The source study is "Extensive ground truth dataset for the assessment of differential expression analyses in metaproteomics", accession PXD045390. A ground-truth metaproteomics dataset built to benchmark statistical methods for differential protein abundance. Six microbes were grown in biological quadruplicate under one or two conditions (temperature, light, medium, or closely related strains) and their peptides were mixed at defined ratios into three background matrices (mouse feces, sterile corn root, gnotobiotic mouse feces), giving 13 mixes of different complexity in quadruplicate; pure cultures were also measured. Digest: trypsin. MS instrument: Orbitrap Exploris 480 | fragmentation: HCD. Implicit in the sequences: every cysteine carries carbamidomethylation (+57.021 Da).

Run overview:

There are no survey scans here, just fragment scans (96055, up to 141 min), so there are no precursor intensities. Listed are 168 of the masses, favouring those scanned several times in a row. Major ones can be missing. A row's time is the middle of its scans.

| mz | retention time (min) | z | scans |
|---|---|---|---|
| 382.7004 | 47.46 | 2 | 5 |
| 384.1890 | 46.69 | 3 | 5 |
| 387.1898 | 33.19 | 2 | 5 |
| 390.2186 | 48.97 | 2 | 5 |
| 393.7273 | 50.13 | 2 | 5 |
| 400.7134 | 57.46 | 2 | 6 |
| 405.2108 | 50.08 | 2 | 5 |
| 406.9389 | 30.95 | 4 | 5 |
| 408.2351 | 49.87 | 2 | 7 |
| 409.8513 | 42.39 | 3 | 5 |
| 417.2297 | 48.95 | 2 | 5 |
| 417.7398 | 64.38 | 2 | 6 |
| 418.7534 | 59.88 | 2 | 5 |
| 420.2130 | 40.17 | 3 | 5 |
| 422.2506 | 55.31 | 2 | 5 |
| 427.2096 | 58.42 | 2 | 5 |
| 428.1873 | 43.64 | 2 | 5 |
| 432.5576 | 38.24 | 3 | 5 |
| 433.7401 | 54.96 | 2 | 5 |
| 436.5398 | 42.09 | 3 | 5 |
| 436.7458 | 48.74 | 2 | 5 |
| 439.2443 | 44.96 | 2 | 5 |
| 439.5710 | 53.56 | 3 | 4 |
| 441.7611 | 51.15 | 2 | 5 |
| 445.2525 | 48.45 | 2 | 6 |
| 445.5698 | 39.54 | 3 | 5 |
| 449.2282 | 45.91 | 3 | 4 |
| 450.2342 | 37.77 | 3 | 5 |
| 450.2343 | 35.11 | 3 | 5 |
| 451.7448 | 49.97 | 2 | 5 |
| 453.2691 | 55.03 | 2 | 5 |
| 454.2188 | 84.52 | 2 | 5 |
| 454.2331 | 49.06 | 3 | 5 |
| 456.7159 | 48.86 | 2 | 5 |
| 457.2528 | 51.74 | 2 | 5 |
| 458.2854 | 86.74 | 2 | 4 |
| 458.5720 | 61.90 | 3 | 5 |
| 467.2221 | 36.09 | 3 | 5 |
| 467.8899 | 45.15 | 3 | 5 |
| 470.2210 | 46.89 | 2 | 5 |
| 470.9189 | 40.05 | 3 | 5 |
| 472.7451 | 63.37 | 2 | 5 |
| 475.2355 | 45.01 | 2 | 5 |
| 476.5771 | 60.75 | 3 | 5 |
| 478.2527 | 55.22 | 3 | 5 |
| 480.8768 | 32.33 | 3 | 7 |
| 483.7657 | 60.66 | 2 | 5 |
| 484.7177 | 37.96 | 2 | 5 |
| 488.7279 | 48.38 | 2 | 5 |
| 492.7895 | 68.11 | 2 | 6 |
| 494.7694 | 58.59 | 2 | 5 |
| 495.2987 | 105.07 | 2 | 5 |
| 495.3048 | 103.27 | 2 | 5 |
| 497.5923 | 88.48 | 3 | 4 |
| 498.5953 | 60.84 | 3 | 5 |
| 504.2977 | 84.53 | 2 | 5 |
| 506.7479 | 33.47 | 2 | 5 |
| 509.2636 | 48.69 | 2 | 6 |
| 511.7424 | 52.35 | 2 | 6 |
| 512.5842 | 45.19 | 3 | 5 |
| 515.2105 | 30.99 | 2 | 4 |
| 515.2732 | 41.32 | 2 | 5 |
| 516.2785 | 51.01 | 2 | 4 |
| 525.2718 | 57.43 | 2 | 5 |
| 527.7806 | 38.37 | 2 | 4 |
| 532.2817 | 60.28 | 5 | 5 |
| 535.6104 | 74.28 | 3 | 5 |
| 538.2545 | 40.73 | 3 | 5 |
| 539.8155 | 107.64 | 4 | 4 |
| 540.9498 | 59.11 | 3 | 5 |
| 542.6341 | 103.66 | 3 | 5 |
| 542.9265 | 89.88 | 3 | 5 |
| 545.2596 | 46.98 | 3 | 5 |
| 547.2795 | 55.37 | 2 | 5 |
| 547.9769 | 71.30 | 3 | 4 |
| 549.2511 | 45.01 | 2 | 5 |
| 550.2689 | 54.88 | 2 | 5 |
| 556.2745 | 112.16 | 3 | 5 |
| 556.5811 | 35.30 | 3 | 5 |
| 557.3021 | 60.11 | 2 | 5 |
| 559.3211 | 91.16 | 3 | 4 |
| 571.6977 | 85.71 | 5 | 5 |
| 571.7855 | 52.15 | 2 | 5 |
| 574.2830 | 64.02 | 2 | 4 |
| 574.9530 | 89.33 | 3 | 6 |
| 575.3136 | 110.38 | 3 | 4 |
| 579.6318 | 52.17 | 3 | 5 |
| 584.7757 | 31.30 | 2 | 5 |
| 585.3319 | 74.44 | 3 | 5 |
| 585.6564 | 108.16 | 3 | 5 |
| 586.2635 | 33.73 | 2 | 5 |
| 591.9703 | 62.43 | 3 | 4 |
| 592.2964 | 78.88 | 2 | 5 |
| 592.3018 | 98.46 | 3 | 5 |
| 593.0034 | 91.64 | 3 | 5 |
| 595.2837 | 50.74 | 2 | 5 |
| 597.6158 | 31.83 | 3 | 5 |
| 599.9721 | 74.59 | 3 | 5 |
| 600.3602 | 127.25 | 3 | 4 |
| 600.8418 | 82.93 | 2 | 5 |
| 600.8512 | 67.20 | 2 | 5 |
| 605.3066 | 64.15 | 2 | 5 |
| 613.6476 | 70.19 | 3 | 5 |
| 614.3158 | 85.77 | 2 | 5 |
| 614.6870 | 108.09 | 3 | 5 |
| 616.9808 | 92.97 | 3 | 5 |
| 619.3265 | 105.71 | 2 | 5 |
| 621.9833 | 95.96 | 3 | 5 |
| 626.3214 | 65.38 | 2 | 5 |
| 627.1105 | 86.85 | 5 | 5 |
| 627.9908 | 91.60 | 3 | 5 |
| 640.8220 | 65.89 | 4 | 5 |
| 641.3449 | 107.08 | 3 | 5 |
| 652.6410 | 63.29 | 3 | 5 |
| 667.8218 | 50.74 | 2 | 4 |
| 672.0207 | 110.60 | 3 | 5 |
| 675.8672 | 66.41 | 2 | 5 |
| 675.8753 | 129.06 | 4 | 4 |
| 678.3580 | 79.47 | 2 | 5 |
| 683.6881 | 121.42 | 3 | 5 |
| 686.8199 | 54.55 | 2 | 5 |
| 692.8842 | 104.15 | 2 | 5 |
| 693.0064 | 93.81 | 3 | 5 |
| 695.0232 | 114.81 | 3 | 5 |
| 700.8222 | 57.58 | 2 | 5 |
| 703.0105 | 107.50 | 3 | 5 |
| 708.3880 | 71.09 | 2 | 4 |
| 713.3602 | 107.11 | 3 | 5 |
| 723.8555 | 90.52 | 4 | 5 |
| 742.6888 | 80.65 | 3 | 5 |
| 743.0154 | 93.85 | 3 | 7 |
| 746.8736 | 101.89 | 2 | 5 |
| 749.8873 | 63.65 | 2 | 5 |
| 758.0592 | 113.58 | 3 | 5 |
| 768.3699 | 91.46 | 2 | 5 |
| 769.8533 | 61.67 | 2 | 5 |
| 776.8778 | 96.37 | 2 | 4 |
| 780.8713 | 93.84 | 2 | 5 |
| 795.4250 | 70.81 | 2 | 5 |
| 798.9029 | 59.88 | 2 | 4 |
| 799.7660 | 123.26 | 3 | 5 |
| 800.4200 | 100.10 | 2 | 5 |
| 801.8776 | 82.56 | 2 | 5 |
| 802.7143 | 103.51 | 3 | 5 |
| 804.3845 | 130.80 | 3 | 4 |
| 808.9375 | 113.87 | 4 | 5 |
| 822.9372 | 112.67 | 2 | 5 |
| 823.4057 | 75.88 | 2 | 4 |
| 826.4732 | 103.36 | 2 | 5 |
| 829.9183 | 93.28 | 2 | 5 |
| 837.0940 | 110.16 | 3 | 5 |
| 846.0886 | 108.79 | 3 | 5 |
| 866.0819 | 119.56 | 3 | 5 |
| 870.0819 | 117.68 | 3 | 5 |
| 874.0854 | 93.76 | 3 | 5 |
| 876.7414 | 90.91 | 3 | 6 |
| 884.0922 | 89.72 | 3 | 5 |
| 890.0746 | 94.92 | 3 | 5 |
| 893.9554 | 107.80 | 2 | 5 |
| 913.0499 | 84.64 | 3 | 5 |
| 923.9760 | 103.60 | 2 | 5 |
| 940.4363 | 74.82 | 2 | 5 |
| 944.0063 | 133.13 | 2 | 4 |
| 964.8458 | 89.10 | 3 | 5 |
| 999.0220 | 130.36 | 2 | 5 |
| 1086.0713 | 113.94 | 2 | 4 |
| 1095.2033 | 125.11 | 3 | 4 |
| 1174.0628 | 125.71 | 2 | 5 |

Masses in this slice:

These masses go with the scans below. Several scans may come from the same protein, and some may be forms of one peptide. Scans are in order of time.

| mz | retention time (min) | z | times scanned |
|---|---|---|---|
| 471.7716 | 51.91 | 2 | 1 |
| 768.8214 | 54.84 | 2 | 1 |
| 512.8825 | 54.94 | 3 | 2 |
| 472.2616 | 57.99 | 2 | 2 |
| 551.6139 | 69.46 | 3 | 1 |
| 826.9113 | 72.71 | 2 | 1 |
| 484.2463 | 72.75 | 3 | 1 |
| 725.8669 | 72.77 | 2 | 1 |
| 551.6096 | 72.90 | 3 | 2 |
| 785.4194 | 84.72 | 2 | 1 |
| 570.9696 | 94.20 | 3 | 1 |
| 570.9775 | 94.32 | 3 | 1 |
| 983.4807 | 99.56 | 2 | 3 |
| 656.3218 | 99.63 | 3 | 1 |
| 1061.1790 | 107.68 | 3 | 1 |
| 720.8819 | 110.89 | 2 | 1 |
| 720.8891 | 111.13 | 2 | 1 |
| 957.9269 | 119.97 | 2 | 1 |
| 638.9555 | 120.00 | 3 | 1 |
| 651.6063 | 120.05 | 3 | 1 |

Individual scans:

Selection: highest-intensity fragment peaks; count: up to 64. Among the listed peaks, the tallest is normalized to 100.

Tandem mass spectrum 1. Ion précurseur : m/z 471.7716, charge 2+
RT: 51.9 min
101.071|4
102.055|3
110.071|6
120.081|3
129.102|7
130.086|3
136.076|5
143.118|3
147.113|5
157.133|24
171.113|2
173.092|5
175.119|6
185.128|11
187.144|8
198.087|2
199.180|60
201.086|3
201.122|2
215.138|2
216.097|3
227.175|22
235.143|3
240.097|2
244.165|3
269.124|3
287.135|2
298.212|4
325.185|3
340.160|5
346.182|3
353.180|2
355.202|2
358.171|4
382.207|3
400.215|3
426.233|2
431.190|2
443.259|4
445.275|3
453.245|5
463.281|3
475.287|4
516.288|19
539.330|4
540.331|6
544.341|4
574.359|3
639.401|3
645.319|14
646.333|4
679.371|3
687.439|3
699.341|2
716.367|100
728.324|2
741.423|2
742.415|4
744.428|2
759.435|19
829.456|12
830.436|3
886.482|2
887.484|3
Candidate sequences:
* IIAEGLNGR 99%
From: Arylesterase (RL2244, Q1MH31, Rhizobium johnstonii)
Matched peaks: 102.055 (E immonium); 143.118 (GL-CO internal); 157.133 (IA-CO internal); 171.113 (GL internal); 173.092 (AE-CO internal); 175.119 (y1); 185.128 (IA internal); 199.180 (a2); 201.086 (AE internal); 227.175 (b2); 298.212 (b3); 346.182 (y3); 516.288 (y5); 699.341 (y7-NH3); 716.367 (y7); 829.456 (y8)

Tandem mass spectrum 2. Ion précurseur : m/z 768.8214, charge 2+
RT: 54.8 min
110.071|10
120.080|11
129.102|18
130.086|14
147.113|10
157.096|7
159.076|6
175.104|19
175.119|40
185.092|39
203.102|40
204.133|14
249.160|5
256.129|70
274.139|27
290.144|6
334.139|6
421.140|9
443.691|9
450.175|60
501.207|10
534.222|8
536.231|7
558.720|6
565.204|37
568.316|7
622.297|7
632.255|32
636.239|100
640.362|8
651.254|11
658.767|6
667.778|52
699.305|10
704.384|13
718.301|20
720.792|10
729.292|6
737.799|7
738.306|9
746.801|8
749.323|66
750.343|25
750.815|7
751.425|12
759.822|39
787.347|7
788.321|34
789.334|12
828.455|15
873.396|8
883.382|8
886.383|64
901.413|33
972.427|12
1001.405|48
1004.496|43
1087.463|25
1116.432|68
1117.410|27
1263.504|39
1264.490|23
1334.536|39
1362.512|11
Candidate sequences:
* TTAFDDHLADCDR 99%
From: Arylesterase (RL2244, Q1MH31, Rhizobium johnstonii)
Matched peaks: 110.071 (H immonium); 120.080 (F immonium); 175.104 (a2); 175.119 (y1); 185.092 (b2-H2O); 203.102 (b2); 256.129 (b3-H2O); 274.139 (b3); 290.144 (y2); 334.139 (AFD internal); 443.691 (y7(2+)); 450.175 (y3); 501.207 (y8(2+)); 536.231 (b5); 558.720 (y9(2+)); 565.204 (y4); 632.255 (y10(2+)); 636.239 (y5); 651.254 (b6); 658.767 (y11-H2O(2+)); 667.778 (y11(2+)); 718.301 (y12(2+)); 749.323 (y6); 759.822 (precursor-H2O(2+)); 788.321 (b7); 883.382 (b8-H2O); 886.383 (y7); 901.413 (b8); 972.427 (b9); 1001.405 (y8); 1087.463 (b10); 1116.432 (y9); 1263.504 (y10); 1334.536 (y11); 1362.512 (b12)

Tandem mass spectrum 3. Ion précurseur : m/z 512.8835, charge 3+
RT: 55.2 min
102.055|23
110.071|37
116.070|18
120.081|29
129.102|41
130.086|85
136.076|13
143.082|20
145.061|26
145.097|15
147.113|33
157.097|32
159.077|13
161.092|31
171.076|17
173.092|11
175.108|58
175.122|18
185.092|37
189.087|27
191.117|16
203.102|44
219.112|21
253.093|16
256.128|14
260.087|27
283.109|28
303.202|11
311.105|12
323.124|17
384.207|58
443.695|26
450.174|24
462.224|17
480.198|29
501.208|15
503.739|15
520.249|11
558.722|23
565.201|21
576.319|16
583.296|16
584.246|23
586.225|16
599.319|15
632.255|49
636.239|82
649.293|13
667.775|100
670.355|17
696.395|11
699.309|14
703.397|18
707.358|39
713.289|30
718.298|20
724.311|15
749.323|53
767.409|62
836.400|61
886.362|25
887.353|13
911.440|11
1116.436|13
Same neutral mass as scan 2, at another charge and at about the same time. Recurring here: that scan's y6, y7(2+), y8(2+), y9, y9(2+), y10(2+), y11(2+) and y12(2+).
Candidate sequences:
* TTAFDDHLADCDR 99%
From: Arylesterase (RL2244, Q1MH31, Rhizobium johnstonii)
Matched peaks: 110.071 (H immonium); 120.081 (F immonium); 175.108 (a2); 185.092 (b2-H2O); 203.102 (b2); 256.128 (b3-H2O); 443.695 (y7(2+)); 450.174 (y3); 501.208 (y8(2+)); 558.722 (y9(2+)); 565.201 (y4); 632.255 (y10(2+)); 636.239 (y5); 667.775 (y11(2+)); 718.298 (y12(2+)); 749.323 (y6); 1116.436 (y9)
Probable second peptide in the scan: STEMCLGVK, 2+, precursor 512.74. Ions: 147.113 (y1); 189.087 (b2); 303.202 (y3); 576.319 (y5); 707.358 (y6); 836.400 (y7)

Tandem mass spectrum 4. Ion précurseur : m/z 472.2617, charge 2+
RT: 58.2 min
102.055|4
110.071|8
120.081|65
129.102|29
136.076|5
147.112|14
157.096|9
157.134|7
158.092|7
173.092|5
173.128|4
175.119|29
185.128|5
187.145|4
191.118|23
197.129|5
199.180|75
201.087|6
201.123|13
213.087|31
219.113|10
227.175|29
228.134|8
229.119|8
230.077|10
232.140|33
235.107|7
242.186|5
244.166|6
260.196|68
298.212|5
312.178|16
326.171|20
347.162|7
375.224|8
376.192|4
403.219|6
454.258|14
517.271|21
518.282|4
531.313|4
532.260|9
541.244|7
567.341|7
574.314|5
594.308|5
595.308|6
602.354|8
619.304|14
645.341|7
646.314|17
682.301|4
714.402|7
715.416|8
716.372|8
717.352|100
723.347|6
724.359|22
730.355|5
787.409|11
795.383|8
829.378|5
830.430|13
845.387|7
Compared with scan 1, this peptide measures about 0.98 Da heavier. The peaks in common include scan 1's b2, b3 and y1. Moved by the same mass: scan 1's y5 to 517.271, y7 to 717.352, y8 to 830.430.
Candidate sequences:
* IIAEGLN(deam)GR 98%
From: Arylesterase (RL2244, Q1MH31, Rhizobium johnstonii)
Matched peaks: 102.055 (E immonium); 158.092 (y1-NH3); 175.119 (y1); 199.180 (a2); 227.175 (b2); 232.140 (y2); 298.212 (b3); 517.271 (y5); 646.314 (y6); 717.352 (y7); 830.430 (y8)

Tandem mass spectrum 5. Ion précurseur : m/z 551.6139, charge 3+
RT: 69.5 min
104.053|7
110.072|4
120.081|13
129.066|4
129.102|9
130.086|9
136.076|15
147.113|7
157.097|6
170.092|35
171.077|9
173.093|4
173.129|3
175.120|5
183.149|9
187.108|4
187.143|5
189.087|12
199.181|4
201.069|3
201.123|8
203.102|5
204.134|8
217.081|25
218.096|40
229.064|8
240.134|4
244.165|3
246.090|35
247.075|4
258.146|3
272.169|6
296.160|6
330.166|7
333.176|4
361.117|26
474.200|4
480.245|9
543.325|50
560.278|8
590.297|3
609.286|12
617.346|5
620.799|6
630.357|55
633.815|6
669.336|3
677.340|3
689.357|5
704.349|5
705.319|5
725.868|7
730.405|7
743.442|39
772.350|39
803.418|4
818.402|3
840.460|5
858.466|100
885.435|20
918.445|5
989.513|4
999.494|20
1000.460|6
Candidate sequences:
* TTPIDGIHLDAENTR 90%
From: Arylesterase (RL2244, Q1MH31, Rhizobium johnstonii)
Matched peaks: 110.072 (H immonium); 175.120 (y1); 203.102 (b2); 590.297 (y5); 620.799 (y11(2+)); 677.340 (y12(2+)); 705.319 (y6); 725.868 (y13(2+)); 818.402 (y7)
Probable second peptide in the scan: TDIYEFEGK, 2+, precursor 551.26. Ions: 147.113 (y1); 204.134 (y2); 217.081 (b2); 330.166 (b3); 333.176 (y3); 480.245 (y4); 609.286 (y5); 772.350 (y6); 885.435 (y7); 1000.460 (y8)

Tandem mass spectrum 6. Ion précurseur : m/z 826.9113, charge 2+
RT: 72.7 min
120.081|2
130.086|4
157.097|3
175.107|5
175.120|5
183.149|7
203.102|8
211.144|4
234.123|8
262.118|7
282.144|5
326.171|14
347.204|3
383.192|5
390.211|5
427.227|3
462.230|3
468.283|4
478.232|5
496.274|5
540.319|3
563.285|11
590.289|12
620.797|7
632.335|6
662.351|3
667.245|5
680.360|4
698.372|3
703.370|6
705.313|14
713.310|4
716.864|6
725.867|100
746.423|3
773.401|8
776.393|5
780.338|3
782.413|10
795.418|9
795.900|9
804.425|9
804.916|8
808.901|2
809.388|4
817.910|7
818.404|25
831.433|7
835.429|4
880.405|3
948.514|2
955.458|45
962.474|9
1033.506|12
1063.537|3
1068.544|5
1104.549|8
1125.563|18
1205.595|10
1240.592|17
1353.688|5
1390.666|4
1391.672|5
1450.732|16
The same neutral mass as scan 5, at another charge, but 3 min later. Shared peaks include scan 5's b2, y1, y5, y6, y7, y11(2+) and y13(2+).
Candidate sequences:
* TTPIDGIHLDAENTR 99%
From: Arylesterase (RL2244, Q1MH31, Rhizobium johnstonii)
Matched peaks: 175.107 (a2); 175.120 (y1); 183.149 (PI-CO internal); 203.102 (b2); 211.144 (PI internal); 282.144 (b3-H2O); 326.171 (PID internal); 383.192 (PIDG internal); 390.211 (y3); 478.232 (y8(2+)); 496.274 (PIDGI internal); 563.285 (y10(2+)); 590.289 (y5); 620.797 (y11(2+)); 680.360 (b7-H2O); 698.372 (b7); 705.313 (y6); 716.864 (y13-H2O(2+)); 725.867 (y13(2+)); 776.393 (y14(2+)); 817.910 (precursor-H2O(2+)); 818.404 (y7); 835.429 (b8); 948.514 (b9); 955.458 (y8); 1063.537 (b10); 1068.544 (y9); 1125.563 (y10); 1240.592 (y11); 1353.688 (y12); 1450.732 (y13)
Probable second peptide in the scan: NFGQTAAMQAGIDTAR, 2+, precursor 826.40. Ions: 262.118 (b2); 347.204 (y3); 462.230 (y4); 632.335 (y6); 703.370 (y7); 831.433 (y8); 962.474 (y9); 1033.506 (y10); 1104.549 (y11); 1205.595 (y12); 1390.666 (y14)

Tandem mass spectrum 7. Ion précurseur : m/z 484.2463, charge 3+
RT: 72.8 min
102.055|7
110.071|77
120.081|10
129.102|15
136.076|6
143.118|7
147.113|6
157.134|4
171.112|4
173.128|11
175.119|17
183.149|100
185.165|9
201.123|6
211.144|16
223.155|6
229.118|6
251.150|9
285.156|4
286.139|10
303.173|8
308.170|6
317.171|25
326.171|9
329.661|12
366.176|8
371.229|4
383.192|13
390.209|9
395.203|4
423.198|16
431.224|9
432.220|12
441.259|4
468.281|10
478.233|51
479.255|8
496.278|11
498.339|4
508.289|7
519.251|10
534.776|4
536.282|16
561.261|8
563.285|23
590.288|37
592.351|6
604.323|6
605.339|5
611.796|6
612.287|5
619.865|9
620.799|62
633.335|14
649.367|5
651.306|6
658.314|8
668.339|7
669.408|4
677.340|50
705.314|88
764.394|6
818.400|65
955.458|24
Compared with scan 6, the neutral mass is about 202.09 Da lighter. Recurring here: scan 6's y3, y5, y6, y7, y8, y8(2+), y10(2+) and y11(2+). Shifted by that mass: that scan's b7 to 496.278 (b5 here), b8 to 633.335 (b6 here).
Candidate sequences:
* PIDGIHLDAENTR 99%
From: Arylesterase (RL2244, Q1MH31, Rhizobium johnstonii)
Matched peaks: 102.055 (E immonium); 110.071 (H immonium); 143.118 (GI-CO internal); 171.112 (GI internal); 175.119 (y1); 183.149 (a2); 201.123 (ID-CO internal); 211.144 (b2); 223.155 (IH-CO internal); 229.118 (ID internal); 251.150 (IH internal); 286.139 (IDG internal); 308.170 (GIH internal); 317.171 (b6(2+)); 326.171 (b3); 366.176 (HLD internal); 383.192 (b4); 390.209 (y3); 423.198 (DGIH internal); 431.224 (b8(2+)); 468.281 (a5); 478.233 (y8(2+)); 496.278 (b5); 519.251 (y4); 534.776 (y9(2+)); 563.285 (y10(2+)); 590.288 (y5); 605.339 (a6); 611.796 (y11-H2O(2+)); 612.287 (y11-NH3(2+)); 620.799 (y11(2+)); 633.335 (b6); 668.339 (y12-H2O(2+)); 677.340 (y12(2+)); 705.314 (y6); 818.400 (y7); 955.458 (y8)

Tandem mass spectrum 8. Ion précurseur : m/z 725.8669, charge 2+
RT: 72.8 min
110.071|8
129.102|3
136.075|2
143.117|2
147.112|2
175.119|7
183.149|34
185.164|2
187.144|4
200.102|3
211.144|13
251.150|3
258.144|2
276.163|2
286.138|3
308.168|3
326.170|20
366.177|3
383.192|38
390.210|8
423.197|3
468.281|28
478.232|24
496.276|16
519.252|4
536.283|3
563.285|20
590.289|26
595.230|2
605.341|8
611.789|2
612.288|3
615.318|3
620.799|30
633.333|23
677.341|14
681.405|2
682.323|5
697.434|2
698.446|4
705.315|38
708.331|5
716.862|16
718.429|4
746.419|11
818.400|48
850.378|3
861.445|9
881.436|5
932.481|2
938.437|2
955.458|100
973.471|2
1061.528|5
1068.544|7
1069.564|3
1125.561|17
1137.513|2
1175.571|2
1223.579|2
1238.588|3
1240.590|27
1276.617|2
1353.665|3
Same neutral mass as scan 7, in a different charge state and at about the same time. The peaks in common include scan 7's y5, y6, y7, y8, y8(2+), y10(2+), y11(2+) and y12(2+).
Candidate sequences:
* PIDGIHLDAENTR 99%
From: Arylesterase (RL2244, Q1MH31, Rhizobium johnstonii)
Matched peaks: 110.071 (H immonium); 175.119 (y1); 183.149 (a2); 211.144 (b2); 251.150 (IH internal); 276.163 (y2); 286.138 (IDG internal); 308.168 (b6-H2O(2+)); 326.170 (b3); 366.177 (HLD internal); 383.192 (b4); 390.210 (y3); 423.197 (DGIH internal); 468.281 (a5); 478.232 (y8(2+)); 496.276 (b5); 519.252 (y4); 563.285 (y10(2+)); 590.289 (y5); 605.341 (a6); 611.789 (y11-H2O(2+)); 612.288 (y11-NH3(2+)); 615.318 (b6-H2O); 620.799 (y11(2+)); 633.333 (b6); 677.341 (y12(2+)); 705.315 (y6); 716.862 (precursor-H2O(2+)); 718.429 (a7); 746.419 (b7); 818.400 (y7); 861.445 (b8); 932.481 (b9); 938.437 (y8-NH3); 955.458 (y8); 1061.528 (b10); 1068.544 (y9); 1125.561 (y10); 1175.571 (b11); 1240.590 (y11); 1276.617 (b12); 1353.665 (y12)

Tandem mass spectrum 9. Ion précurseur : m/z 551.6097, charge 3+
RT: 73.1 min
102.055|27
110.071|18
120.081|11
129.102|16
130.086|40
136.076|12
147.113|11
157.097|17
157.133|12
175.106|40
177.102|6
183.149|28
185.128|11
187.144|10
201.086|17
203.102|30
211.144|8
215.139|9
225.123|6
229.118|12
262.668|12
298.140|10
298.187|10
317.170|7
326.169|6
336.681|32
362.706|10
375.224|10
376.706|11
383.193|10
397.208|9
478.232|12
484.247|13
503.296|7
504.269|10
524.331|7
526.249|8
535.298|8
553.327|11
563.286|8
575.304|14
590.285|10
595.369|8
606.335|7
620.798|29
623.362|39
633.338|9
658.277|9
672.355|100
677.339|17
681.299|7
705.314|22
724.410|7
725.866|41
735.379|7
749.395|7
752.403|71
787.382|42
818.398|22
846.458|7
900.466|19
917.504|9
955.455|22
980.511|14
The same neutral mass as scan 6, at another charge and at about the same time. The peaks in common include scan 6's y5, y6, y7, y8, y8(2+), y10(2+), y11(2+) and y13(2+).
Candidate sequences:
* TTPIDGIHLDAENTR 99%
From: Arylesterase (RL2244, Q1MH31, Rhizobium johnstonii)
Matched peaks: 102.055 (E immonium); 110.071 (H immonium); 175.106 (a2); 203.102 (b2); 326.169 (PID internal); 383.193 (PIDG internal); 478.232 (y8(2+)); 484.247 (y13(3+)); 563.286 (y10(2+)); 590.285 (y5); 620.798 (y11(2+)); 633.338 (PIDGIH internal); 677.339 (y12(2+)); 705.314 (y6); 725.866 (y13(2+)); 818.398 (y7); 955.455 (y8)
Probable second peptide in the scan: QRGPLAELDPAEVEK, 3+, precursor 551.29. Ions: 147.113 (y1); 375.224 (y3); 575.304 (y5); 623.362 (b6); 672.355 (y6); 752.403 (b7); 787.382 (y7); 900.466 (y8); 980.511 (b9)

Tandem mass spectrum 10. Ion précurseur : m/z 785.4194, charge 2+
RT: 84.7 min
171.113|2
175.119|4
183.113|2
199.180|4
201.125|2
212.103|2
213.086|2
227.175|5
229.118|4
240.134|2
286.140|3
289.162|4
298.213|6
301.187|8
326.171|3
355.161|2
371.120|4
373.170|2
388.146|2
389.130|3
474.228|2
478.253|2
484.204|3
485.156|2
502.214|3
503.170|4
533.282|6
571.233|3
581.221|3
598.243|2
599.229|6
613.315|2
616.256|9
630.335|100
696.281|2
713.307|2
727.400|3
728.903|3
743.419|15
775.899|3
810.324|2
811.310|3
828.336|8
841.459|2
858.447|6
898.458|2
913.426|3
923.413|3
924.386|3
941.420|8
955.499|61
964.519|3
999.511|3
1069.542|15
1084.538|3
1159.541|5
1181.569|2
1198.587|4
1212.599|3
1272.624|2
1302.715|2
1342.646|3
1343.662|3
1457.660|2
Candidate sequences:
* ILALCTGNPESLPGK 99%
From: MOSC domain-containing protein (RL0132, Q1MN31, Rhizobium johnstonii)
Matched peaks: 183.113 (SL-H2O internal); 199.180 (a2); 201.125 (SL internal); 212.103 (NP internal); 227.175 (b2); 298.213 (b3); 301.187 (y3); 613.315 (y6-NH3); 727.400 (y7); 898.458 (y9); 999.511 (y10); 1069.542 (b10); 1159.541 (y11); 1272.624 (y12); 1343.662 (y13)
Probable second peptide in the scan: IDGSENPDIPPFGGR, 2+, precursor 785.88. Ions: 175.119 (y1); 229.118 (b2); 286.140 (b3); 289.162 (y3); 373.170 (b4); 502.214 (b5); 533.282 (y5); 616.256 (b6); 630.335 (y6); 713.307 (b7); 743.419 (y7); 828.336 (b8); 858.447 (y8); 941.420 (b9); 955.499 (y9); 1198.587 (y11); 1342.646 (y13); 1457.660 (y14)

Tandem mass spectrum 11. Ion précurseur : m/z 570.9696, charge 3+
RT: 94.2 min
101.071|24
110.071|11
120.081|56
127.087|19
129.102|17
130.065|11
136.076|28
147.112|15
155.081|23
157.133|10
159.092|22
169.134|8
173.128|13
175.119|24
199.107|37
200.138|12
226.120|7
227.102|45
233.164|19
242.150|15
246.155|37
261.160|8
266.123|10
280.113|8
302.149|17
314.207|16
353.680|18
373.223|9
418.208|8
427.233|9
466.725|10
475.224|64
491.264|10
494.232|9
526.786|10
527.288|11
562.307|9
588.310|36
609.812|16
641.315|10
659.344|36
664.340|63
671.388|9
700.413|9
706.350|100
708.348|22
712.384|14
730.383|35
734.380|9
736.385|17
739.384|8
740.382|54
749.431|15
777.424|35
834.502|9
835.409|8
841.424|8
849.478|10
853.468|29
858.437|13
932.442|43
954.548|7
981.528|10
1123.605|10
Candidate sequences:
* NRWPSVLQAALGGDAR 99%
From: Arylesterase (RL2244, Q1MH31, Rhizobium johnstonii)
Matched peaks: 101.071 (Q immonium); 159.092 (W immonium); 175.119 (y1); 242.150 (ALG internal); 246.155 (y2); 418.208 (y4); 427.233 (b7(2+)); 475.224 (y5); 491.264 (b8(2+)); 526.786 (b9(2+)); 527.288 (y11-NH3(2+)); 562.307 (b10(2+)); 588.310 (y6); 641.315 (b5); 659.344 (y7); 712.384 (y8-H2O); 730.383 (y8); 740.382 (b6); 841.424 (y9-NH3); 853.468 (b7); 858.437 (y9); 981.528 (b8); 1123.605 (b10)
Probable second peptide in the scan: HQLDLGIPEPSAFER, 3+, precursor 570.29. Ions: 266.123 (b2); 494.232 (b4); 664.340 (b6); 706.350 (y6); 777.424 (b7); 932.442 (y8)

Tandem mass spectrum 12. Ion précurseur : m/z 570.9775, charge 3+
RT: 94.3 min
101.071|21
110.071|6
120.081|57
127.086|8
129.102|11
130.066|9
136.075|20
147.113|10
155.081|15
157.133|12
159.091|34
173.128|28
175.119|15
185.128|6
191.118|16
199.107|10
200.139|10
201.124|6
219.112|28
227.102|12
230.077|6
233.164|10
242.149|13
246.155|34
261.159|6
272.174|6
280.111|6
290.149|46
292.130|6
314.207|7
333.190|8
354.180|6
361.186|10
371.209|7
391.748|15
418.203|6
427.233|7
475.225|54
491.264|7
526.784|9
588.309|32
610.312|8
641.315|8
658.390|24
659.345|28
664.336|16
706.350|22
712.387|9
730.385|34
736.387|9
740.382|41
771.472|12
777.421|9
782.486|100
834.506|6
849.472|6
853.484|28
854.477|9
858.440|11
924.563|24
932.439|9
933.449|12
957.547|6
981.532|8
Same precursor as scan 11 and at about the same time. The peaks in common include that scan's y1, y2, y4, y5, y6, y7, y8 and y9.
Candidate sequences:
* NRWPSVLQAALGGDAR 90%
From: Arylesterase (RL2244, Q1MH31, Rhizobium johnstonii)
Matched peaks: 101.071 (Q immonium); 159.091 (W immonium); 175.119 (y1); 230.077 (GGD internal); 242.149 (ALG internal); 246.155 (y2); 361.186 (y3); 418.203 (y4); 427.233 (b7(2+)); 475.225 (y5); 491.264 (b8(2+)); 526.784 (b9(2+)); 588.309 (y6); 641.315 (b5); 659.345 (y7); 712.387 (a6); 730.385 (y8); 740.382 (b6); 858.440 (y9); 981.532 (b8)
Probable second peptide in the scan: HQLDLGIPEPSAFER, 3+, precursor 570.29. Ions: 664.336 (b6); 706.350 (y6); 777.421 (b7); 932.439 (y8)

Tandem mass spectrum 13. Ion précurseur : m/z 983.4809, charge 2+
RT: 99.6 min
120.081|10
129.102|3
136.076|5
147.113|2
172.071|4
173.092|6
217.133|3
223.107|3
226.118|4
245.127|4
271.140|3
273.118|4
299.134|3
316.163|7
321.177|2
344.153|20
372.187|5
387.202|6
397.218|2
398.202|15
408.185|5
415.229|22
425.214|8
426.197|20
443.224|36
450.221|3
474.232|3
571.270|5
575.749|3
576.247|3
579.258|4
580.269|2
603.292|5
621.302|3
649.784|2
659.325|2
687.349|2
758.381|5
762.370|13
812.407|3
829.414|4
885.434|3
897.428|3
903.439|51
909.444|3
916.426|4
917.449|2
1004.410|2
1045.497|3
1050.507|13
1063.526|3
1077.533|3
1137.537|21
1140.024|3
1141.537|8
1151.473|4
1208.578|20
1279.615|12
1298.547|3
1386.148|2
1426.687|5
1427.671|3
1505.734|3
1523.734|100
Candidate sequences:
* ATGNVPFAASFPGGIEESSK 99%
From: Arylesterase (RL2244, Q1MH31, Rhizobium johnstonii)
Matched peaks: 120.081 (F immonium); 129.102 (y1-H2O); 147.113 (y1); 172.071 (GN internal); 173.092 (b2); 217.133 (PF-CO internal); 245.127 (PF internal); 271.140 (GNV internal); 273.118 (TGN internal); 316.163 (a4); 321.177 (y3); 344.153 (b4); 372.187 (TGNV internal); 387.202 (PFAA internal); 415.229 (a5); 425.214 (b5-H2O); 426.197 (b5-NH3); 443.224 (b5); 450.221 (y4); 474.232 (PFAAS internal); 579.258 (y5); 621.302 (PFAASF internal); 687.349 (b7); 758.381 (b8); 762.370 (y15(2+)); 829.414 (b9); 885.434 (y9-H2O); 897.428 (y18(2+)); 903.439 (y9); 1045.497 (b11-H2O); 1050.507 (y10); 1063.526 (b11); 1137.537 (y11); 1208.578 (y12); 1279.615 (y13); 1426.687 (y14); 1505.734 (y15-H2O); 1523.734 (y15)

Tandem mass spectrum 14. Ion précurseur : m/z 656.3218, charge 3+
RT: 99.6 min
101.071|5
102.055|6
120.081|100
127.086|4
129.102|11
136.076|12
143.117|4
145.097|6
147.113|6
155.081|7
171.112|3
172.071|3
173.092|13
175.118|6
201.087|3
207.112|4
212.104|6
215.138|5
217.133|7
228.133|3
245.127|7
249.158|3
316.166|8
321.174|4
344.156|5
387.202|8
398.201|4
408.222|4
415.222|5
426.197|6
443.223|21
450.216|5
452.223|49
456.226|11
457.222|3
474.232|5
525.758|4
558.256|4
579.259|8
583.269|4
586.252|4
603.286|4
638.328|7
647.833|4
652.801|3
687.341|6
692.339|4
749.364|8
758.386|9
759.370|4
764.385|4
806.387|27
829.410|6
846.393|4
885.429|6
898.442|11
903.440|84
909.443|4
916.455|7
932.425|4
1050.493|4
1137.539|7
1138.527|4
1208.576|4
Candidate sequences:
* ATGNVPFAASFPGGIEESSK with an M+1 precursor 99%
From: Arylesterase (RL2244, Q1MH31, Rhizobium johnstonii)
Matched peaks: 102.055 (E immonium); 120.081 (F immonium); 129.102 (y1-H2O); 143.117 (GI-CO internal); 145.097 (a2); 147.113 (y1); 155.081 (b2-H2O); 171.112 (GI internal); 172.071 (GN internal); 173.092 (b2); 212.104 (b3-H2O); 217.133 (PF-CO internal); 228.133 (GGI internal); 245.127 (PF internal); 316.166 (PFA internal); 321.174 (y3); 344.156 (b4); 387.202 (PFAA internal); 426.197 (b5-NH3); 443.223 (b5); 450.216 (y4); 452.223 (y9(2+)); 474.232 (PFAAS internal); 525.758 (y10(2+)); 579.259 (y5); 583.269 (PGGIEE internal); 687.341 (b7); 692.339 (y6); 749.364 (y7); 758.386 (b8); 806.387 (y8); 829.410 (b9); 885.429 (y9-H2O); 898.442 (b10-H2O); 903.440 (y9); 916.455 (b10); 1050.493 (y10); 1137.539 (y11); 1208.576 (y12)

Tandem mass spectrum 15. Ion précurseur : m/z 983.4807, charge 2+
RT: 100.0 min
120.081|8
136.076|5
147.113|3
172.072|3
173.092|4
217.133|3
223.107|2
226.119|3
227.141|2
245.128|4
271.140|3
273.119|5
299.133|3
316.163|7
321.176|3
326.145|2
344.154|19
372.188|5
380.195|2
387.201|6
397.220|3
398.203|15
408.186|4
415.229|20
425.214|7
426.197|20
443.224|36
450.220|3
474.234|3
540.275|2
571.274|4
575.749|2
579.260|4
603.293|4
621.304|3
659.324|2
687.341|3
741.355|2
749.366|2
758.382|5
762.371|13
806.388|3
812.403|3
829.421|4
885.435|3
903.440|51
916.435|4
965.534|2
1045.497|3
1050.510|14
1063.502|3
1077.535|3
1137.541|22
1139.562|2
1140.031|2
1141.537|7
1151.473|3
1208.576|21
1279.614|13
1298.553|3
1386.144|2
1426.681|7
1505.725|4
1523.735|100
The same precursor as scan 13 and at about the same time. The peaks in common include that scan's y9, y10, y11, y12, y13, y14, y15 and y15(2+).
Candidate sequences:
* ATGNVPFAASFPGGIEESSK 99%
From: Arylesterase (RL2244, Q1MH31, Rhizobium johnstonii)
Matched peaks: 120.081 (F immonium); 147.113 (y1); 172.072 (GN internal); 173.092 (b2); 217.133 (PF-CO internal); 245.128 (PF internal); 271.140 (GNV internal); 273.119 (TGN internal); 316.163 (a4); 321.176 (y3); 326.145 (b4-H2O); 344.154 (b4); 372.188 (TGNV internal); 387.201 (PFAA internal); 415.229 (a5); 425.214 (b5-H2O); 426.197 (b5-NH3); 443.224 (b5); 450.220 (y4); 474.234 (PFAAS internal); 540.275 (b6); 579.260 (y5); 621.304 (PFAASF internal); 687.341 (b7); 741.355 (b8-NH3); 749.366 (y7); 758.382 (b8); 762.371 (y15(2+)); 806.388 (y8); 829.421 (b9); 885.435 (y9-H2O); 903.440 (y9); 1050.510 (y10); 1137.541 (y11); 1208.576 (y12); 1279.614 (y13); 1426.681 (y14); 1505.725 (y15-H2O); 1523.735 (y15)

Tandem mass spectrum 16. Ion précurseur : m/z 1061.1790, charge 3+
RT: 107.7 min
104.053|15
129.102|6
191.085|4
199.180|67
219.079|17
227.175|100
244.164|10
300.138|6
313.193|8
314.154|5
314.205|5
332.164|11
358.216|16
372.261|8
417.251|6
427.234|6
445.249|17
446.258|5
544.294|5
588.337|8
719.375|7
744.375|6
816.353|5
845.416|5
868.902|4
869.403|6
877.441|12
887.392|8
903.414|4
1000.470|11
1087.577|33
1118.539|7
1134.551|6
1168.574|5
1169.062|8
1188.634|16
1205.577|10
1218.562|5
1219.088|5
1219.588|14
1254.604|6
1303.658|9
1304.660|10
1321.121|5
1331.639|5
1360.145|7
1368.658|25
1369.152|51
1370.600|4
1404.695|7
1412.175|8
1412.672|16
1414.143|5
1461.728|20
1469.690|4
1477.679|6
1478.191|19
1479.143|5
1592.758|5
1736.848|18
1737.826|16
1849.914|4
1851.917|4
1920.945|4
Candidate sequences: no reliable match
Several fragments fit a peptide of similar m/z: ILMSPMATTGQEAIGSMGTDTPISAMSEKPK, 3+, precursor 1060.85. Ions: 227.175 (b2); 244.164 (y2); 358.216 (b3); 372.261 (y3); 445.249 (b4); 588.337 (y5); 719.375 (y6); 744.375 (b7); 877.441 (y8); 1087.577 (y10); 1188.634 (y11); 1303.658 (y12); 1331.639 (b13); 1404.695 (y13); 1461.728 (y14); 1592.758 (y15); 1849.914 (y18); 1920.945 (y19)

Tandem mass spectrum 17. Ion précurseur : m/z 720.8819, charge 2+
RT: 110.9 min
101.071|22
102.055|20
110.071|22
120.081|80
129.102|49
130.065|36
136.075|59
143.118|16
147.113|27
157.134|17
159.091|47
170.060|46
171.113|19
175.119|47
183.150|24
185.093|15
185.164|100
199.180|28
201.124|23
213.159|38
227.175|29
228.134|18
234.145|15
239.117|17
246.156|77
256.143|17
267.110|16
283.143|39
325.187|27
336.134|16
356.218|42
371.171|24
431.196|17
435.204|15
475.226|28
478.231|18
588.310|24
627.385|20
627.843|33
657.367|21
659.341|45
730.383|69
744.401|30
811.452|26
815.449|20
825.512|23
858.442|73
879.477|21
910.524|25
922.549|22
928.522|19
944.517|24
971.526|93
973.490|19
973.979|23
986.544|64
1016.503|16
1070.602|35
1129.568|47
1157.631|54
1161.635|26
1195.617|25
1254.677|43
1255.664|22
Compared with scan 11, the neutral mass is about 270.14 Da lighter. Recurring here: that scan's y1, y2, y5, y6, y7, y8 and y9. Moved by the same mass: that scan's b5 to 371.171 (b3 here).
Candidate sequences:
* WPSVLQAALGGDAR 99%
From: Arylesterase (RL2244, Q1MH31, Rhizobium johnstonii)
Matched peaks: 101.071 (Q immonium); 159.091 (W immonium); 175.119 (y1); 228.134 (LGG internal); 246.156 (y2); 256.143 (a2); 371.171 (b3); 475.226 (y5); 588.310 (y6); 627.843 (y13(2+)); 659.341 (y7); 730.383 (y8); 858.442 (y9); 971.526 (y10); 1070.602 (y11); 1157.631 (y12); 1195.617 (b12); 1254.677 (y13)

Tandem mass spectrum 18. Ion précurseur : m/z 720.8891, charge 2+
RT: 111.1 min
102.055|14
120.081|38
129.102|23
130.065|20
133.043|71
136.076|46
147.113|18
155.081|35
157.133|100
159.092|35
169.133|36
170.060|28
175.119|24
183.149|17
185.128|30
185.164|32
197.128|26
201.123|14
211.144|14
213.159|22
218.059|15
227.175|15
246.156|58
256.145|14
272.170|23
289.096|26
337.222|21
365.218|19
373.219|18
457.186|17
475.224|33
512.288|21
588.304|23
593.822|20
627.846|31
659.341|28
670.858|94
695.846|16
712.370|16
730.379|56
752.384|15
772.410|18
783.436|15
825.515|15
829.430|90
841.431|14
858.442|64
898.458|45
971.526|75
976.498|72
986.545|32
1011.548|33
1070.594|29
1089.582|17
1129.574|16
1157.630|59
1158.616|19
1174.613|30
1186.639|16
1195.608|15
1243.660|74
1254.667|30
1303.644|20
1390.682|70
Same precursor as scan 17 and at about the same time. Recurring here: that scan's y7, y8, y9, y10, y11, y12, y13 and y13(2+).
Candidate sequences:
* WPSVLQAALGGDAR 90%
From: Arylesterase (RL2244, Q1MH31, Rhizobium johnstonii)
Matched peaks: 159.092 (W immonium); 175.119 (y1); 246.156 (y2); 256.145 (a2); 475.224 (y5); 588.304 (y6); 627.846 (y13(2+)); 659.341 (y7); 712.370 (precursor-NH3(2+)); 730.379 (y8); 858.442 (y9); 971.526 (y10); 1070.594 (y11); 1157.630 (y12); 1195.608 (b12); 1254.667 (y13)
Probable second peptide in the scan: ALCGASVISEYLDETHGVLK, 3+, precursor 721.36. Ions: 147.113 (y1); 185.128 (b2); 783.436 (y7); 898.458 (y8); 1011.548 (y9); 1174.613 (y10); 1303.644 (y11); 1390.682 (y12)

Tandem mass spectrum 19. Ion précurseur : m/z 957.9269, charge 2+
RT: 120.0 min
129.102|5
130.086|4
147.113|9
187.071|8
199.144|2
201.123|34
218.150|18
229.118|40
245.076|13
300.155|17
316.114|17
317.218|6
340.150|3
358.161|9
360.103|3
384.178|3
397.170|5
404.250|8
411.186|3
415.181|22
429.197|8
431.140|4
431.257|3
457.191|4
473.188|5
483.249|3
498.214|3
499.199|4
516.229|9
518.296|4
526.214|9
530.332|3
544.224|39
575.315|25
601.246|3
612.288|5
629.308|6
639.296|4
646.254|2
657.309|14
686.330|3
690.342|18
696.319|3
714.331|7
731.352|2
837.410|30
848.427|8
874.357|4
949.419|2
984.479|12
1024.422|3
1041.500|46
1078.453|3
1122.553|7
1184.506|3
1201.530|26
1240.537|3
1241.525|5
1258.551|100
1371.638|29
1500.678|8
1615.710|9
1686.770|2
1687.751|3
Candidate sequences:
* DLADELGCGFFDGNSVAK 99%
From: Arylesterase (RL2244, Q1MH31, Rhizobium johnstonii)
Matched peaks: 129.102 (y1-H2O); 130.086 (y1-NH3); 147.113 (y1); 187.071 (AD internal); 201.123 (a2); 218.150 (y2); 229.118 (b2); 245.076 (DE internal); 300.155 (b3); 316.114 (ADE internal); 317.218 (y3); 340.150 (DEL-H2O internal); 358.161 (DEL internal); 397.170 (b4-H2O); 404.250 (y4); 415.181 (b4); 429.197 (LADE internal); 516.229 (a5); 518.296 (y5); 526.214 (b5-H2O); 544.224 (b5); 575.315 (y6); 639.296 (b6-H2O); 657.309 (b6); 690.342 (y7); 696.319 (b7-H2O); 714.331 (b7); 837.410 (y8); 874.357 (b8); 949.419 (precursor-NH3(2+)); 984.479 (y9); 1041.500 (y10); 1078.453 (b10); 1184.506 (y11-NH3); 1201.530 (y11); 1240.537 (y12-H2O); 1241.525 (y12-NH3); 1258.551 (y12); 1371.638 (y13); 1500.678 (y14); 1615.710 (y15)

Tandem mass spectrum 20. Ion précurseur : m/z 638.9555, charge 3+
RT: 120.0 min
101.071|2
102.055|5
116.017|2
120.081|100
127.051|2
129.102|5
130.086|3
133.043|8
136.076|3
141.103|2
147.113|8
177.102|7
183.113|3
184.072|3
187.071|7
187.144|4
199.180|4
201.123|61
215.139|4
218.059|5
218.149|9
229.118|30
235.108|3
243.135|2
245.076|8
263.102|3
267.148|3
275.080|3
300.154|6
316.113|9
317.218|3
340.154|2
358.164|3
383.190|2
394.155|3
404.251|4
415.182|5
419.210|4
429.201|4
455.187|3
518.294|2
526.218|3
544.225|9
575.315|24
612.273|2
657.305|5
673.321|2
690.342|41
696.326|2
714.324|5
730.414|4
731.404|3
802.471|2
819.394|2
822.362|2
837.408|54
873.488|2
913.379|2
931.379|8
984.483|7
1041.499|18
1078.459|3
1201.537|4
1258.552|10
The same neutral mass as scan 19, at another charge and at about the same time. Shared peaks include that scan's y5, y6, y7, y8, y9, y10, y11 and y12.
Candidate sequences:
* DLADELGCGFFDGNSVAK 99%
From: Arylesterase (RL2244, Q1MH31, Rhizobium johnstonii)
Matched peaks: 102.055 (E immonium); 120.081 (F immonium); 129.102 (y1-H2O); 130.086 (y1-NH3); 133.043 (C(cam) immonium); 147.113 (y1); 187.071 (AD internal); 201.123 (a2); 215.139 (EL-CO internal); 218.059 (GC internal); 218.149 (y2); 229.118 (b2); 235.108 (FD-CO internal); 243.135 (EL internal); 245.076 (DE internal); 263.102 (FD internal); 275.080 (GCG internal); 300.154 (b3); 316.113 (ADE internal); 317.218 (y3); 358.164 (DEL internal); 404.251 (y4); 415.182 (b4); 419.210 (y8(2+)); 429.201 (LADE internal); 518.294 (y5); 526.218 (b5-H2O); 544.225 (b5); 575.315 (y6); 657.305 (b6); 673.321 (y7-NH3); 690.342 (y7); 696.326 (b7-H2O); 714.324 (b7); 819.394 (y8-H2O); 837.408 (y8); 913.379 (b9-H2O); 931.379 (b9); 984.483 (y9); 1041.499 (y10); 1078.459 (b10); 1201.537 (y11); 1258.552 (y12)

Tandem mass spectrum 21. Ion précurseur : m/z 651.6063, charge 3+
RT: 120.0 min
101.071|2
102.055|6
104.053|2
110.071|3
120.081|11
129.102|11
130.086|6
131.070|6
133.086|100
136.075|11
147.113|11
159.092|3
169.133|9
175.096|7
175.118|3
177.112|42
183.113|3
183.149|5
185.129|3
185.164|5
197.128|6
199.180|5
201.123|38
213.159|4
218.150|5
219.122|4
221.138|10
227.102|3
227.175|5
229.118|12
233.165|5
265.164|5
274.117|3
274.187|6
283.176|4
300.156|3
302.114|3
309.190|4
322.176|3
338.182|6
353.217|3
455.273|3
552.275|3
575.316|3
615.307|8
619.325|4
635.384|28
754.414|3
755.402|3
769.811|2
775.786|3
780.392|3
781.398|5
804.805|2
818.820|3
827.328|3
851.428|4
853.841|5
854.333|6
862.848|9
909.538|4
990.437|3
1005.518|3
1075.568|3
Candidate sequences:
* DLADELGCGFFDGNSVAK with a calcium ion in place of two protons (+37.947 Da); the site is not settled 40%
From: Arylesterase (RL2244, Q1MH31, Rhizobium johnstonii), if the peptide is right
Matched peaks: 102.055 (E immonium); 120.081 (F immonium); 129.102 (y1-H2O); 130.086 (y1-NH3); 147.113 (y1); 201.123 (a2); 218.150 (y2); 229.118 (b2); 300.156 (b3); 575.316 (y6); 769.811 (y14(2+)); 818.820 (y15-NH3(2+)); 827.328 (y15(2+)); 853.841 (y16-H2O(2+)); 854.333 (y16-NH3(2+)); 862.848 (y16(2+))

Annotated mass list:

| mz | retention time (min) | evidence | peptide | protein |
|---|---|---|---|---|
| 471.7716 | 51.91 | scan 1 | IIAEGLNGR | Arylesterase (Q1MH31) |
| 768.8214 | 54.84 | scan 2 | TTAFDDHLADCDR | Arylesterase (Q1MH31) |
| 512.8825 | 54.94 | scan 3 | TTAFDDHLADCDR | Arylesterase (Q1MH31) |
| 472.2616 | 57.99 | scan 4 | IIAEGLN(deam)GR | Arylesterase (Q1MH31) |
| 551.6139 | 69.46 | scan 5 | TTPIDGIHLDAENTR | Arylesterase (Q1MH31) |
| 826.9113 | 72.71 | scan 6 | TTPIDGIHLDAENTR | Arylesterase (Q1MH31) |
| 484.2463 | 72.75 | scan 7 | PIDGIHLDAENTR | Arylesterase (Q1MH31) |
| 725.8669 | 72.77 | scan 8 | PIDGIHLDAENTR | Arylesterase (Q1MH31) |
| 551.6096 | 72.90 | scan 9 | TTPIDGIHLDAENTR | Arylesterase (Q1MH31) |
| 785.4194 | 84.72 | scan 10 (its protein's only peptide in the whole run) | ILALCTGNPESLPGK | MOSC domain-containing protein (Q1MN31) (rests on one peptide) |
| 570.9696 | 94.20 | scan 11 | NRWPSVLQAALGGDAR | Arylesterase (Q1MH31) |
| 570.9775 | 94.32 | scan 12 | NRWPSVLQAALGGDAR | Arylesterase (Q1MH31) |
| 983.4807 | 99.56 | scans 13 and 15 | ATGNVPFAASFPGGIEESSK | Arylesterase (Q1MH31) |
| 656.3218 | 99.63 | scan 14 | ATGNVPFAASFPGGIEESSK with an M+1 precursor | Arylesterase (Q1MH31) |
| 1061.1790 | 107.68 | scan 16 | unknown | - |
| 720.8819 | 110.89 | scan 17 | WPSVLQAALGGDAR | Arylesterase (Q1MH31) |
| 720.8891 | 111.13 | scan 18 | WPSVLQAALGGDAR | Arylesterase (Q1MH31) |
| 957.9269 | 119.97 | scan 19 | DLADELGCGFFDGNSVAK | Arylesterase (Q1MH31) |
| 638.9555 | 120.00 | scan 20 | DLADELGCGFFDGNSVAK | Arylesterase (Q1MH31) |
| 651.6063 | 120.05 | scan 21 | DLADELGCGFFDGNSVAK with a calcium ion in place of two protons (+37.947 Da) (unlocalised) (only a guess) | Arylesterase (Q1MH31), if the peptide is right |

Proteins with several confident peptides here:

- Scans 1, 2, 3, 4, 5, 6, 7, 8, 9, 11, 12, 13, 14, 15, 17, 18, 19 and 20: 8 peptides of Arylesterase (RL2244, Q1MH31, Rhizobium johnstonii). These scans cover residues 28-65, 139-158 and 165-197 of its 213 residues. Scan 21 may belong here too.